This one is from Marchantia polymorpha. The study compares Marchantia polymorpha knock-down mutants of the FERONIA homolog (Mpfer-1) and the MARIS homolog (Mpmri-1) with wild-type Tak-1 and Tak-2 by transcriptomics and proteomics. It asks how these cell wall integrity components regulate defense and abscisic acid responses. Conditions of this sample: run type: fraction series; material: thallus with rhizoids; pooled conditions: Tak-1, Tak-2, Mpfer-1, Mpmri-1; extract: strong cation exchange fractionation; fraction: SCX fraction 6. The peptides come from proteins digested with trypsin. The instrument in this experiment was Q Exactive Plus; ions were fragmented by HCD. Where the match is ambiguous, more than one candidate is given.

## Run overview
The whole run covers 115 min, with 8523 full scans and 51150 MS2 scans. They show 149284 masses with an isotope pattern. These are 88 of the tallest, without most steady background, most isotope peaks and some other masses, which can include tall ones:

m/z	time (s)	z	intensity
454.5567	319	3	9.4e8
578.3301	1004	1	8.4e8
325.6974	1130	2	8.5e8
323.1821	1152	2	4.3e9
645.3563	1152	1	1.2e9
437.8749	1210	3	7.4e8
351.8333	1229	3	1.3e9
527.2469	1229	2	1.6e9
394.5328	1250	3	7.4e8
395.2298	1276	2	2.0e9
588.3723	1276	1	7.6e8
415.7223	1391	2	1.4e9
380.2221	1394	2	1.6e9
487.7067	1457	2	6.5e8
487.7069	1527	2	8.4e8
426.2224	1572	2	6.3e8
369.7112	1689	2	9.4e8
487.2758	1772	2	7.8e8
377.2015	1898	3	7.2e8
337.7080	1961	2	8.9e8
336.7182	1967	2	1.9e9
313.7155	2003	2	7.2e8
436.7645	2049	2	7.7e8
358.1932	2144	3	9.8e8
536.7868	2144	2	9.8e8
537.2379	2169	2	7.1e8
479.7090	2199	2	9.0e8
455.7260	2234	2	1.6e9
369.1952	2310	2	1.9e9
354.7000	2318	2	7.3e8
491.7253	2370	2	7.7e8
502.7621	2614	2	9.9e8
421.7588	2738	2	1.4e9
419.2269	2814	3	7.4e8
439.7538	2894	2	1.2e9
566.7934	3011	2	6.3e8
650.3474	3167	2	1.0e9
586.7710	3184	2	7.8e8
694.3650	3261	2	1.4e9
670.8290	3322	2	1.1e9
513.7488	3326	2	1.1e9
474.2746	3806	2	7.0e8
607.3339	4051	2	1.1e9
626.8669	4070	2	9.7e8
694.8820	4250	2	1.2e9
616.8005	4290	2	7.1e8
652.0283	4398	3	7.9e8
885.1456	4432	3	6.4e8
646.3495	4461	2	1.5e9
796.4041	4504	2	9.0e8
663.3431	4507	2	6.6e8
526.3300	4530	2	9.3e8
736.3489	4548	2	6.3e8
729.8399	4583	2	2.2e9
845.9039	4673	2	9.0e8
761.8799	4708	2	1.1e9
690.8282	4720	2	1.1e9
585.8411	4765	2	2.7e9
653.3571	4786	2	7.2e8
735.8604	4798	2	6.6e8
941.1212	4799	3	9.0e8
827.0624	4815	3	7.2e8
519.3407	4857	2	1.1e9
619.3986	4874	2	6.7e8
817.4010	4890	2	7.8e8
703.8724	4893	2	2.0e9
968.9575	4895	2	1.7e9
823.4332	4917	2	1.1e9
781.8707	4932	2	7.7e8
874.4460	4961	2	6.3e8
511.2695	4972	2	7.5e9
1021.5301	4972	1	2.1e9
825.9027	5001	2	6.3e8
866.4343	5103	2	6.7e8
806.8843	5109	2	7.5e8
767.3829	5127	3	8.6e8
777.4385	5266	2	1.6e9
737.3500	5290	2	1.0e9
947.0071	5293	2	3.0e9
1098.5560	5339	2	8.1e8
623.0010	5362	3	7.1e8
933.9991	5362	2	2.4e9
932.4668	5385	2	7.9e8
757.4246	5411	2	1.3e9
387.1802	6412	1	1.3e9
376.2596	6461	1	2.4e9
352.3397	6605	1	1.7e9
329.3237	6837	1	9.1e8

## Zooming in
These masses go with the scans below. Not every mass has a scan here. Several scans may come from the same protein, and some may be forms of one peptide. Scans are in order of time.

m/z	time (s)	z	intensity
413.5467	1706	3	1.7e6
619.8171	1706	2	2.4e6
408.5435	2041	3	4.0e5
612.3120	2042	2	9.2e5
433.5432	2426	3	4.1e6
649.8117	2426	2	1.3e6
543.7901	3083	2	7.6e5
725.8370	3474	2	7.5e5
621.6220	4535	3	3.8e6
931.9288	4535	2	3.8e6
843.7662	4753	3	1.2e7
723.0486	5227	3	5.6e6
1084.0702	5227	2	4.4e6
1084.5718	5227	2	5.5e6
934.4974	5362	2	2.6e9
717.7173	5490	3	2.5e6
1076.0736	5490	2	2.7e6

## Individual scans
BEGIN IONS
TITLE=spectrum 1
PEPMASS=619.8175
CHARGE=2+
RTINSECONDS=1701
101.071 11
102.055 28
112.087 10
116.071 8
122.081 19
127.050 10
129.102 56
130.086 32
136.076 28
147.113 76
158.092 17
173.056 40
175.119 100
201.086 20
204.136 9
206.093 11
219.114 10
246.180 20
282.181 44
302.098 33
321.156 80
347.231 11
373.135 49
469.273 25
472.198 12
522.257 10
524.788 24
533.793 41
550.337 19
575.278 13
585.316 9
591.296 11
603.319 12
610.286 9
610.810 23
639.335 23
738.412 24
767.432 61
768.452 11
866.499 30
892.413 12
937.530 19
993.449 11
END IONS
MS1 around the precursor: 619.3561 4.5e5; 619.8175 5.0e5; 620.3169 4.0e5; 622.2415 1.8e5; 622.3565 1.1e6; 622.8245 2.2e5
Proposed sequence: GDEAVKEYTVK
P(correct): 99%
Runners-up: none
Marked peaks: {"102.06": "immonium E", "129.10": "y1-H2O", "130.09": "y1-NH3", "136.08": "immonium Y", "147.11": "y1", "173.06": "b2", "201.09": "int(EA)", "246.18": "y2", "302.10": "b3", "347.23": "y3", "373.14": "b4", "469.27": "y8++", "472.20": "b5", "522.26": "int(KEYT)", "524.79": "y9-H2O++", "533.79": "y9++", "591.30": "y10++", "610.81": "precursor-H2O++", "639.34": "y5", "767.43": "y6", "866.50": "y7", "892.41": "b8", "937.53": "y8", "993.45": "b9"}

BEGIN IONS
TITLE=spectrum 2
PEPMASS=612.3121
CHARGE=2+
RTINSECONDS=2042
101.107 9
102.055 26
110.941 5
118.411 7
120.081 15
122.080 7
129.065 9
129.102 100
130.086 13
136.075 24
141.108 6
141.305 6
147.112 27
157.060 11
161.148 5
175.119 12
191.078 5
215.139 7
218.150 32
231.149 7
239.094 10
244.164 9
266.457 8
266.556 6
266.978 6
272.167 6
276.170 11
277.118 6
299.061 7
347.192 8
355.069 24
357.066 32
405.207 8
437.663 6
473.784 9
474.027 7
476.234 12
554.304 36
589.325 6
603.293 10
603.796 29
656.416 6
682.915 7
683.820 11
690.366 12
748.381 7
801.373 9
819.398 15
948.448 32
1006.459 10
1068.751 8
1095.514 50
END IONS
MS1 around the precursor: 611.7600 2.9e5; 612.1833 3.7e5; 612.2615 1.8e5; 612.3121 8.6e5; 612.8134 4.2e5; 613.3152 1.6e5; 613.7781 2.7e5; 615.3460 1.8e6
Proposed sequence: KFEETIEEAK
P(correct): 99%
Runners-up: none
Marked peaks: {"101.11": "a1", "102.06": "immonium E", "120.08": "immonium F", "129.10": "y1-H2O", "130.09": "y1-NH3", "147.11": "y1", "218.15": "y2", "276.17": "b2", "347.19": "y3", "405.21": "b3", "476.23": "y4", "589.33": "y5", "603.80": "precursor-NH3++", "690.37": "y6", "748.38": "b6", "819.40": "y7", "948.45": "y8", "1006.46": "b8", "1095.51": "y9"}

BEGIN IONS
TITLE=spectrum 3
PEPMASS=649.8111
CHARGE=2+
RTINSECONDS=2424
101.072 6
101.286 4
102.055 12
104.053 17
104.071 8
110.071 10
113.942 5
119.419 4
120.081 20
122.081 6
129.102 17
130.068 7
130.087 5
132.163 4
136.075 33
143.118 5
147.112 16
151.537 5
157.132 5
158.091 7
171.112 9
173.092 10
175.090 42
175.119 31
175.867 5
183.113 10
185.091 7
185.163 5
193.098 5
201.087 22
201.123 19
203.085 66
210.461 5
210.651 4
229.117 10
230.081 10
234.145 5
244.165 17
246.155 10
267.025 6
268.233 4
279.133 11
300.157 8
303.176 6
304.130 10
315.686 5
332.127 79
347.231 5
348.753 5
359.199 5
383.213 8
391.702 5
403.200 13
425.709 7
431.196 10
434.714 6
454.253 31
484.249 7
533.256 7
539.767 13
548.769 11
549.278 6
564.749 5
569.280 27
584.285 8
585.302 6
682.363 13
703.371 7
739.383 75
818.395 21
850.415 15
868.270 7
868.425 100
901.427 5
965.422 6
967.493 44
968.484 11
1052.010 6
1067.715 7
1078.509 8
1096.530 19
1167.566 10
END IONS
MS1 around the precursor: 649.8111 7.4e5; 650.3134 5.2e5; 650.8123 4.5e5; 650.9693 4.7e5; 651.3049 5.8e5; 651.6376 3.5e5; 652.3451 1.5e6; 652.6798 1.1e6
Proposed sequence: MAEVEGLDAHAR
P(correct): 99%
Runners-up: none
Marked peaks: {"102.06": "immonium E", "104.05": "immonium M", "110.07": "immonium H", "143.12": "int(GL-CO)", "158.09": "y1-NH3", "171.11": "int(GL)", "173.09": "int(AE-CO)", "175.09": "a2", "175.12": "y1", "201.09": "int(AE)", "201.12": "int(EV-CO)", "203.09": "b2", "229.12": "int(EV)", "246.16": "y2", "300.16": "int(AEV)", "304.13": "a3", "332.13": "b3", "383.21": "y3", "403.20": "a4", "425.71": "y8-H2O++", "431.20": "b4", "434.71": "y8++", "454.25": "y4", "484.25": "y9++", "539.77": "y10-H2O++", "548.77": "y10++", "569.28": "y5", "584.29": "y11++", "682.36": "y6", "739.38": "y7", "850.42": "y8-H2O", "868.43": "y8", "967.49": "y9", "1078.51": "y10-H2O", "1096.53": "y10", "1167.57": "y11"}

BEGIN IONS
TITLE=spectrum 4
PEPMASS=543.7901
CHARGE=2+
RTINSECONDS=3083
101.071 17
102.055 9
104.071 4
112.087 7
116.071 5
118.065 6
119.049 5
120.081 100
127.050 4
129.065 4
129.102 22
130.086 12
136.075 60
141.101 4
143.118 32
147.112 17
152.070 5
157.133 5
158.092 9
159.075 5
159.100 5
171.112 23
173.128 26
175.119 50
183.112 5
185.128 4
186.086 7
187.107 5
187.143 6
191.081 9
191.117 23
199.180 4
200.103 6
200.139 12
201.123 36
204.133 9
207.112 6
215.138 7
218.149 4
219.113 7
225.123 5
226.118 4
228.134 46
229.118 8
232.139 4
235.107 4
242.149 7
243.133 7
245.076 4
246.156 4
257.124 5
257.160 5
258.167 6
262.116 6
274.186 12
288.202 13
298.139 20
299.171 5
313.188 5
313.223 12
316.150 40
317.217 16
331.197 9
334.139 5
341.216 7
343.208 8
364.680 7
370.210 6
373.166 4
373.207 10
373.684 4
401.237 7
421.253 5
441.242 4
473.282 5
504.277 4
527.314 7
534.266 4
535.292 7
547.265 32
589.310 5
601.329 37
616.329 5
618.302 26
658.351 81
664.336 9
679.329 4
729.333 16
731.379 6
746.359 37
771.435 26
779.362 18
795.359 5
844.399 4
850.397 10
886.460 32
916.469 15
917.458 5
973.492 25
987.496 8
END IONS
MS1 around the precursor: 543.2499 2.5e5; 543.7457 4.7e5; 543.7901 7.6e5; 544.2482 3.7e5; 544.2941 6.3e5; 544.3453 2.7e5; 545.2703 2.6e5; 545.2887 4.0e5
Proposed sequence: LSDLGPSEIR
P(correct): 90%
Runners-up: none
Marked peaks: {"102.06": "immonium E", "112.09": "immonium R-NH3", "158.09": "y1-NH3", "173.13": "a2", "175.12": "y1", "183.11": "b2-H2O", "201.12": "b2", "288.20": "y2", "298.14": "b3-H2O", "316.15": "b3", "504.28": "y4", "601.33": "y5", "658.35": "y6", "771.44": "y7", "886.46": "y8", "973.49": "y9"}

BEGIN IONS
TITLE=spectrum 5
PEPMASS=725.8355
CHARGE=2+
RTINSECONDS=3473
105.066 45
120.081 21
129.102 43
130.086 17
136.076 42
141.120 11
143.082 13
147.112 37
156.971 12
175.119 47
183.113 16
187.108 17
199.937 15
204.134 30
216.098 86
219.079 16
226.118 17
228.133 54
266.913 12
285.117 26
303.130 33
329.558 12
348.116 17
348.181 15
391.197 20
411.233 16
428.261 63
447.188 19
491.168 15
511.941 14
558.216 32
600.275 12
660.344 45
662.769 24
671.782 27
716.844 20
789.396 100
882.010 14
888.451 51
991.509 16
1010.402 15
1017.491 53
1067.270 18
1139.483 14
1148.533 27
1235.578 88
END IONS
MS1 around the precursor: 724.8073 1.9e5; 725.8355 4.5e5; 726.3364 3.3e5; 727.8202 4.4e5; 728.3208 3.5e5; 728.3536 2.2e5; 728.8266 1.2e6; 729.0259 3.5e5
Proposed sequence: SQSMEVETMPGVR
P(correct): 99%
Runners-up: none
Marked peaks: {"175.12": "y1", "216.10": "b2", "219.08": "int(SM)", "285.12": "b3-H2O", "303.13": "b3", "411.23": "y4-NH3", "428.26": "y4", "447.19": "int(SMEV)", "660.34": "y6", "716.84": "precursor-H2O++", "789.40": "y7", "888.45": "y8", "1017.49": "y9", "1148.53": "y10", "1235.58": "y11"}

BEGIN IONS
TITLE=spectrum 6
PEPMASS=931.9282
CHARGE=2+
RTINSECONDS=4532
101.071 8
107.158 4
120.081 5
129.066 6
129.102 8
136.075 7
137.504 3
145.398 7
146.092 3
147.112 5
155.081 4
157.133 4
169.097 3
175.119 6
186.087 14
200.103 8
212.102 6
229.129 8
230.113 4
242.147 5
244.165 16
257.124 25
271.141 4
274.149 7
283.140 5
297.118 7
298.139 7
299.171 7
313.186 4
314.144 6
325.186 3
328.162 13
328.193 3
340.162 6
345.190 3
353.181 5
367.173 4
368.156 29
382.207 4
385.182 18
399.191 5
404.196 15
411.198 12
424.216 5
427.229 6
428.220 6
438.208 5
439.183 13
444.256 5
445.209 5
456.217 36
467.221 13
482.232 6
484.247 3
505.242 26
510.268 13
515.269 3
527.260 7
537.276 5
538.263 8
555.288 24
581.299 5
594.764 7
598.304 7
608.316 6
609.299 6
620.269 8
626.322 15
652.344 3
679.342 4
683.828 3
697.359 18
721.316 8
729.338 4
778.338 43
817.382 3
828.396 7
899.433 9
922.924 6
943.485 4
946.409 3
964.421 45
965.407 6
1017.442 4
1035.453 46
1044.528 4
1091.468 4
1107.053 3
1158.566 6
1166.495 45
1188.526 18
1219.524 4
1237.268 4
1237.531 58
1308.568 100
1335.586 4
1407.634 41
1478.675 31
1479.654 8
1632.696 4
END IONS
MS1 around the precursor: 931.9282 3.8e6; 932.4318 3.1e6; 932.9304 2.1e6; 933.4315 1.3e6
Proposed sequence: AGGAQAVAAMAWGTDTC(cam)PK
P(correct): 99%
Runners-up: none
Marked peaks: {"101.07": "a2", "129.07": "b2", "129.10": "y1-H2O", "147.11": "y1", "186.09": "b3", "200.10": "int(AQ)", "229.13": "a4", "242.15": "int(AVA)", "244.17": "y2", "257.12": "b4", "271.14": "int(AQA)", "299.17": "int(QAV)", "313.19": "int(AVAA)", "314.14": "int(GGAQ)", "328.16": "int(GAQA)", "367.17": "b5-H2O", "368.16": "b5-NH3", "385.18": "b5", "404.20": "y3", "438.21": "b6-H2O", "456.22": "b6", "505.24": "y4", "537.28": "b7-H2O", "538.26": "b7-NH3", "555.29": "b7", "608.32": "b8-H2O", "609.30": "b8-NH3", "620.27": "y5", "626.32": "b8", "697.36": "b9", "721.32": "y6", "778.34": "y7", "828.40": "b10", "899.43": "b11", "922.92": "precursor-H2O++", "946.41": "y8-H2O", "964.42": "y8", "1017.44": "y9-H2O", "1035.45": "y9", "1166.50": "y10", "1219.52": "y11-H2O", "1237.53": "y11", "1308.57": "y12", "1407.63": "y13", "1478.68": "y14"}

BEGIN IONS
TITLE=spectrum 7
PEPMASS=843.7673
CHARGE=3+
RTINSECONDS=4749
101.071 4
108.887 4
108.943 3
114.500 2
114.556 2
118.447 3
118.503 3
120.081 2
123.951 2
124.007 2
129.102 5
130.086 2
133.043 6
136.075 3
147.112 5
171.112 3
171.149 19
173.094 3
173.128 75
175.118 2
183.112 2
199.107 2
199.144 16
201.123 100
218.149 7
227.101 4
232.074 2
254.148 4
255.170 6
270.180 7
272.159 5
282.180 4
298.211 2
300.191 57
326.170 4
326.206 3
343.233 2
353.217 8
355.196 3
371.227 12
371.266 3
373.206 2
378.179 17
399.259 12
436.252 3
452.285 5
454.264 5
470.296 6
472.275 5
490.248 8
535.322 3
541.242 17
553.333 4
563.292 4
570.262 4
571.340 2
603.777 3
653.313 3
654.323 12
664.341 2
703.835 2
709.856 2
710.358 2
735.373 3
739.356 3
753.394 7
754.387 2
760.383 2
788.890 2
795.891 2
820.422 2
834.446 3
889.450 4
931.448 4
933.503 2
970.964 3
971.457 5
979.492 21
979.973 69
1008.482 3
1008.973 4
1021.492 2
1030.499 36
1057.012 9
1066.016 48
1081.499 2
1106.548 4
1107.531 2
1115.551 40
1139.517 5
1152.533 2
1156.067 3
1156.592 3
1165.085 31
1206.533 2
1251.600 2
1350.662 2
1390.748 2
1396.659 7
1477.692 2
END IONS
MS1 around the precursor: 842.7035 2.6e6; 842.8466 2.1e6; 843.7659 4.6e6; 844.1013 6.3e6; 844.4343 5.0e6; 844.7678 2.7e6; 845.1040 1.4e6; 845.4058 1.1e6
Proposed sequence: TVVVATPPRPDGSIC(cam)PEVLYC(cam)AK
P(correct): 99%
Runners-up: none
Marked peaks: {"129.10": "y1-H2O", "130.09": "y1-NH3", "133.04": "immonium C(cam)", "136.08": "immonium Y", "147.11": "y1", "171.11": "int(VA)", "171.15": "int(VV-CO)", "173.13": "a2", "183.11": "b2-H2O", "199.11": "int(TP)", "199.14": "int(VV)", "201.12": "b2", "218.15": "y2", "227.10": "int(PE)", "232.07": "int(C(cam)A)", "254.15": "int(VAT-H2O)", "270.18": "int(VVA)", "272.16": "int(VAT)", "282.18": "b3-H2O", "298.21": "int(VVV)", "300.19": "b3", "326.17": "int(PEV)", "371.23": "int(VVAT)", "371.27": "a4", "378.18": "y3", "399.26": "b4", "452.29": "b5-H2O", "470.30": "b5", "490.25": "y8++", "541.24": "y4", "553.33": "b6-H2O", "563.29": "int(PPRPD)", "570.26": "y9++", "571.34": "b6", "654.32": "y5", "753.39": "y6", "931.45": "y16++", "970.96": "y17-H2O++", "971.46": "y17-NH3++", "979.49": "y8", "979.97": "y17++", "1021.49": "y18-H2O++", "1030.50": "y18++", "1057.01": "y19-H2O++", "1066.02": "y19++", "1106.55": "y20-H2O++", "1115.55": "y20++", "1139.52": "y9", "1165.09": "y21++", "1396.66": "y12"}

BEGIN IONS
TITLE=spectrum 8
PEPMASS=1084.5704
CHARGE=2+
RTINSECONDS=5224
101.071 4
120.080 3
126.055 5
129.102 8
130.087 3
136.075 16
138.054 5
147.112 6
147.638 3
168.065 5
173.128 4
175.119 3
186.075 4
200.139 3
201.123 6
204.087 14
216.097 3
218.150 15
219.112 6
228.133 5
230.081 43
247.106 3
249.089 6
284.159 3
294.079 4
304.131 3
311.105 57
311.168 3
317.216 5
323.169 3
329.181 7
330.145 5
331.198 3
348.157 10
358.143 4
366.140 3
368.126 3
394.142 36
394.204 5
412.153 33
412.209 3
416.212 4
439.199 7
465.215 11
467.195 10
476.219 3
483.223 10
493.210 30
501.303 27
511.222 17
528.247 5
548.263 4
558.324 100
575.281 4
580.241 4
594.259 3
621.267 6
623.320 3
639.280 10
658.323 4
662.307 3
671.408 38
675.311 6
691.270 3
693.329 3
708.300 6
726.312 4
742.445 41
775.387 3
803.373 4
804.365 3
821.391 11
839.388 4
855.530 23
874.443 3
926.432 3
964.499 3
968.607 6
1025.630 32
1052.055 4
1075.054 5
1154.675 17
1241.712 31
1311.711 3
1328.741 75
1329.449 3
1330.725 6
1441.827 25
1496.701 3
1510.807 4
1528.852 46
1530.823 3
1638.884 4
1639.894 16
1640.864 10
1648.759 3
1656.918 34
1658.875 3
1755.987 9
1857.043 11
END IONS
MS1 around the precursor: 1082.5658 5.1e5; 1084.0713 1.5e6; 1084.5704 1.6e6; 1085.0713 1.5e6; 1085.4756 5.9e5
Proposed sequence: YM(ox)TVQSLSSEGLLALGPSVAK isolated at M+1
P(correct): 99%
Runners-up: none
Marked peaks: {"101.07": "immonium Q", "129.10": "y1-H2O", "130.09": "y1-NH3", "136.08": "immonium Y", "147.11": "y1", "200.14": "y2-H2O", "201.12": "y2-NH3", "216.10": "int(QS)", "218.15": "y2", "228.13": "int(VQ)", "247.11": "b2-CH4SO", "249.09": "int(M(ox)T)", "284.16": "int(PSV)", "311.11": "b2", "317.22": "y3", "329.18": "int(TVQ)", "348.16": "b3-CH4SO", "394.14": "b3-H2O", "412.15": "b3", "416.21": "int(TVQS)", "476.22": "int(M(ox)TVQ)", "483.22": "a4", "493.21": "b4-H2O", "501.30": "y5", "511.22": "b4", "558.32": "y6", "575.28": "b5-CH4SO", "621.27": "b5-H2O", "639.28": "b5", "671.41": "y7", "708.30": "b6-H2O", "726.31": "b6", "742.45": "y8", "821.39": "b7-H2O", "839.39": "b7", "855.53": "y9", "926.43": "b8", "968.61": "y10", "1025.63": "y11", "1075.05": "precursor-H2O++", "1154.68": "y12", "1241.71": "y13", "1311.71": "y14-NH3", "1328.74": "y14", "1441.83": "y15", "1528.85": "y16", "1639.89": "y17-NH3", "1656.92": "y17", "1755.99": "y18", "1857.04": "y19"}

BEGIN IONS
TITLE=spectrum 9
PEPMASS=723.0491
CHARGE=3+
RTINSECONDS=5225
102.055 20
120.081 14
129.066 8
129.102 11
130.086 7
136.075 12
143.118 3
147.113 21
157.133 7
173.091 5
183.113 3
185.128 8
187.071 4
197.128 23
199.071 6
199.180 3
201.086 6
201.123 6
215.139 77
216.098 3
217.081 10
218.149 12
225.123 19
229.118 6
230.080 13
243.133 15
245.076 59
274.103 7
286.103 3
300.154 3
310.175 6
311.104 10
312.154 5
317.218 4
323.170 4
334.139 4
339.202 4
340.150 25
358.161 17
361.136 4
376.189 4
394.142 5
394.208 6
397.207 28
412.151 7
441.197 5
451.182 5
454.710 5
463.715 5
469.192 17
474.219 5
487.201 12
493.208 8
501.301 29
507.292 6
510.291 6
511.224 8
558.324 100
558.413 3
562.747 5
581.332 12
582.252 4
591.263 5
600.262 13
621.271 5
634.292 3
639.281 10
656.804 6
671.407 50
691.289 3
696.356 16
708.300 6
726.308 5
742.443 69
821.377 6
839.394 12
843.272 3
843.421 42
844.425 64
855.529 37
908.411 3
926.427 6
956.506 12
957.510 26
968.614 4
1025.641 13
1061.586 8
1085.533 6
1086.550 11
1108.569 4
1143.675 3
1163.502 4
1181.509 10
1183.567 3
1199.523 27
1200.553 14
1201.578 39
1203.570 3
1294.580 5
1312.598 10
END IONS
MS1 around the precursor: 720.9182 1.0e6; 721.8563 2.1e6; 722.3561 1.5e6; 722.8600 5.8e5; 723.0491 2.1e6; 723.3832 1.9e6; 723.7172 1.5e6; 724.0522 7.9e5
Proposed sequence: YM(ox)TVQSLSSEGLLALGPSVAK
P(correct): 99%
Runners-up: none
Marked peaks: {"102.06": "immonium E", "129.10": "y1-H2O", "130.09": "y1-NH3", "136.08": "immonium Y", "147.11": "y1", "201.12": "y2-NH3", "218.15": "y2", "274.10": "int(SEG)", "300.15": "int(EGL)", "311.10": "b2", "317.22": "y3", "339.20": "int(ALGP)", "361.14": "int(SSEG)", "394.14": "b3-H2O", "412.15": "b3", "493.21": "b4-H2O", "501.30": "y5", "511.22": "b4", "558.32": "y6", "621.27": "b5-H2O", "639.28": "b5", "671.41": "y7", "708.30": "b6-H2O", "726.31": "b6", "742.44": "y8", "821.38": "b7-H2O", "839.39": "b7", "855.53": "y9", "908.41": "b8-H2O", "926.43": "b8", "968.61": "y10", "1025.64": "y11", "1181.51": "b11-H2O", "1199.52": "b11", "1312.60": "b12"}
Likely interfering peptide: EIDEIFDAISYK/2 at m/z 721.86, with b2 243.13, y2 310.18, b3 358.16, y3 397.21, b4 487.20, y4 510.29, y5 581.33, y6 696.36, y7 843.42, y8 956.51

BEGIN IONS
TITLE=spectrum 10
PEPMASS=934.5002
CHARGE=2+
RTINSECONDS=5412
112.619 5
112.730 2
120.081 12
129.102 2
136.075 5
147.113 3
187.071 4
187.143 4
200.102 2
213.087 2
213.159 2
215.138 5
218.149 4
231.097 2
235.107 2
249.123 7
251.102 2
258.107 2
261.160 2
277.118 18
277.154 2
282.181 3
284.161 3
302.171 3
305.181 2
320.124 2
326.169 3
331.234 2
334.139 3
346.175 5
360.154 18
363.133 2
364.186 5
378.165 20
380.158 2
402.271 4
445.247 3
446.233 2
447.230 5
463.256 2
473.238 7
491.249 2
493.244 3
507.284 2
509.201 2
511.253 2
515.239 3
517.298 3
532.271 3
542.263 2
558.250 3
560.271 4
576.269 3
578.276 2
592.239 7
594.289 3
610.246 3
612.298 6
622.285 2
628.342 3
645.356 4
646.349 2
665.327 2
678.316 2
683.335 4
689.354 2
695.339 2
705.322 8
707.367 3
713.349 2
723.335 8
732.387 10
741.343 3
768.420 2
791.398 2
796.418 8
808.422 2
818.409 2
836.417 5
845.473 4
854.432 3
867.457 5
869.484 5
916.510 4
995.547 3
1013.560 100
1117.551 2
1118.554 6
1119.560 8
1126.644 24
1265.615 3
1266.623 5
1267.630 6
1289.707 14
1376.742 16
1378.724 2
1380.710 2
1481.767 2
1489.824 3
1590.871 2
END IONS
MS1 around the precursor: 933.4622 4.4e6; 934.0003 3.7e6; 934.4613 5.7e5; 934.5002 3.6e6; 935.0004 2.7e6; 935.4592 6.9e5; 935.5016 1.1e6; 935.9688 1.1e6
Proposed sequence: no peptide assigned
Several fragments fit a peptide of similar m/z: FETLSYLPALSQDALAK/2 at m/z 934.00, with y1 147.11, y2 218.15, b2 277.12, y3 331.23, b3 378.17, y4 402.27, b4 491.25, y5 517.30, y6 645.36, y7 732.39, b6 741.34, y8 845.47, b7 854.43, y9 916.51, y10 1013.56, y11 1126.64, y12 1289.71, y13 1376.74, y14 1489.82, y15 1590.87

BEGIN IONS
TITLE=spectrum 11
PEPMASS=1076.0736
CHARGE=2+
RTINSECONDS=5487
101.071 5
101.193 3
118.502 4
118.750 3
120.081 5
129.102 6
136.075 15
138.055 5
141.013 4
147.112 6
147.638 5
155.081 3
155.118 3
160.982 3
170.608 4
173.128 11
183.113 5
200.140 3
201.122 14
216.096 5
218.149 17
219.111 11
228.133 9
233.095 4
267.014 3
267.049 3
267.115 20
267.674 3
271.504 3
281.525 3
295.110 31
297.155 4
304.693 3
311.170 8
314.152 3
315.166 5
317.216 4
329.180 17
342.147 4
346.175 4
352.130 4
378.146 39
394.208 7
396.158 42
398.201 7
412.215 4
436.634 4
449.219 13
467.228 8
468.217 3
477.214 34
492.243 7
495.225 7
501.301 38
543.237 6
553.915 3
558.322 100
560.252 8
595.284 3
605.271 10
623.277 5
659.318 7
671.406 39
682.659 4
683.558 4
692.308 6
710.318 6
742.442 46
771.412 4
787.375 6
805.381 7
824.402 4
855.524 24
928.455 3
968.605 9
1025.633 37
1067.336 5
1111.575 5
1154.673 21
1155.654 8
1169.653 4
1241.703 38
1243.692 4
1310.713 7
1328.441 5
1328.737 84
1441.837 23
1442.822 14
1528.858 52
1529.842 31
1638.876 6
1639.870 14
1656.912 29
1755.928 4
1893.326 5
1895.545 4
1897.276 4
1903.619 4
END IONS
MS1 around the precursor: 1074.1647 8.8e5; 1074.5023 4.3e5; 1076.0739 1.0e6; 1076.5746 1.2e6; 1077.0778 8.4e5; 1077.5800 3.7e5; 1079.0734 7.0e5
Against scan 9, this peptide measures about 15.99 Da lighter. Recurring here: that scan's y3, y5, y6, y7, y8, y9, y10 and y11. Shifted by that mass: that scan's b2 to 295.11, b3 to 396.16, b4 to 495.23, b5 to 623.28, b6 to 710.32.
Proposed sequence: YMTVQSLSSEGLLALGPSVAK
P(correct): 99%
Runners-up: none
Marked peaks: {"101.07": "immonium Q", "129.10": "y1-H2O", "136.08": "immonium Y", "147.11": "y1", "155.08": "int(GP)", "200.14": "y2-H2O", "201.12": "y2-NH3", "216.10": "int(QS)", "218.15": "y2", "228.13": "int(VQ)", "233.10": "int(MT)", "267.12": "a2", "295.11": "b2", "297.16": "int(VQS-H2O)", "311.17": "int(TVQ-H2O)", "315.17": "int(VQS)", "317.22": "y3", "329.18": "int(TVQ)", "378.15": "b3-H2O", "396.16": "b3", "467.23": "a4", "477.21": "b4-H2O", "495.23": "b4", "501.30": "y5", "558.32": "y6", "605.27": "b5-H2O", "623.28": "b5", "671.41": "y7", "692.31": "b6-H2O", "710.32": "b6", "742.44": "y8", "805.38": "b7-H2O", "855.52": "y9", "968.61": "y10", "1025.63": "y11", "1154.67": "y12", "1241.70": "y13", "1328.74": "y14", "1528.86": "y16", "1639.87": "y17-NH3", "1656.91": "y17"}

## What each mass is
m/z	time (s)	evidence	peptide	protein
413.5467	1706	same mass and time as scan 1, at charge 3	GDEAVKEYTVK	histidinol dehydrogenase (A0AAF6BPU0)
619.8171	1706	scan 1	GDEAVKEYTVK	histidinol dehydrogenase (A0AAF6BPU0)
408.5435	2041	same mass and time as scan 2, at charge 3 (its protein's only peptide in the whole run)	KFEETIEEAK	SHSP domain-containing protein (A0A176VTA9) (rests on one peptide)
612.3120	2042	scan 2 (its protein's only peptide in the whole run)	KFEETIEEAK	SHSP domain-containing protein (A0A176VTA9) (rests on one peptide)
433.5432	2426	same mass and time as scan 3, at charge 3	MAEVEGLDAHAR	histidinol dehydrogenase (A0AAF6BPU0)
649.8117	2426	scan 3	MAEVEGLDAHAR	histidinol dehydrogenase (A0AAF6BPU0)
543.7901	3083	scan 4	LSDLGPSEIR	histidinol dehydrogenase (A0AAF6BPU0)
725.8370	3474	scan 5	SQSMEVETMPGVR	histidinol dehydrogenase (A0AAF6BPU0)
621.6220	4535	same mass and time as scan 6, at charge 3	AGGAQAVAAMAWGTDTC(cam)PK	histidinol dehydrogenase (A0AAF6BPU0)
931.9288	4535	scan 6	AGGAQAVAAMAWGTDTC(cam)PK	histidinol dehydrogenase (A0AAF6BPU0)
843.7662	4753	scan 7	TVVVATPPRPDGSIC(cam)PEVLYC(cam)AK	histidinol dehydrogenase (A0AAF6BPU0)
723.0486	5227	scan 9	YM(ox)TVQSLSSEGLLALGPSVAK	histidinol dehydrogenase (A0AAF6BPU0)
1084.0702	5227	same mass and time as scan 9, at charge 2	YM(ox)TVQSLSSEGLLALGPSVAK	histidinol dehydrogenase (A0AAF6BPU0)
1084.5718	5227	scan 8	YM(ox)TVQSLSSEGLLALGPSVAK isolated at M+1	histidinol dehydrogenase (A0AAF6BPU0)
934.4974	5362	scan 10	unknown	-
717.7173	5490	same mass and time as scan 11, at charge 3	YMTVQSLSSEGLLALGPSVAK	histidinol dehydrogenase (A0AAF6BPU0)
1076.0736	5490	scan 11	YMTVQSLSSEGLLALGPSVAK	histidinol dehydrogenase (A0AAF6BPU0)

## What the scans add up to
- Scans 1, 3, 4, 5, 6, 7, 8, 9 and 11: 7 peptides of histidinol dehydrogenase (Mp_6g08280, A0AAF6BPU0). These scans cover residues 108-117, 145-155, 201-213, 253-275, 285-303 and 491-523 of its 536 residues.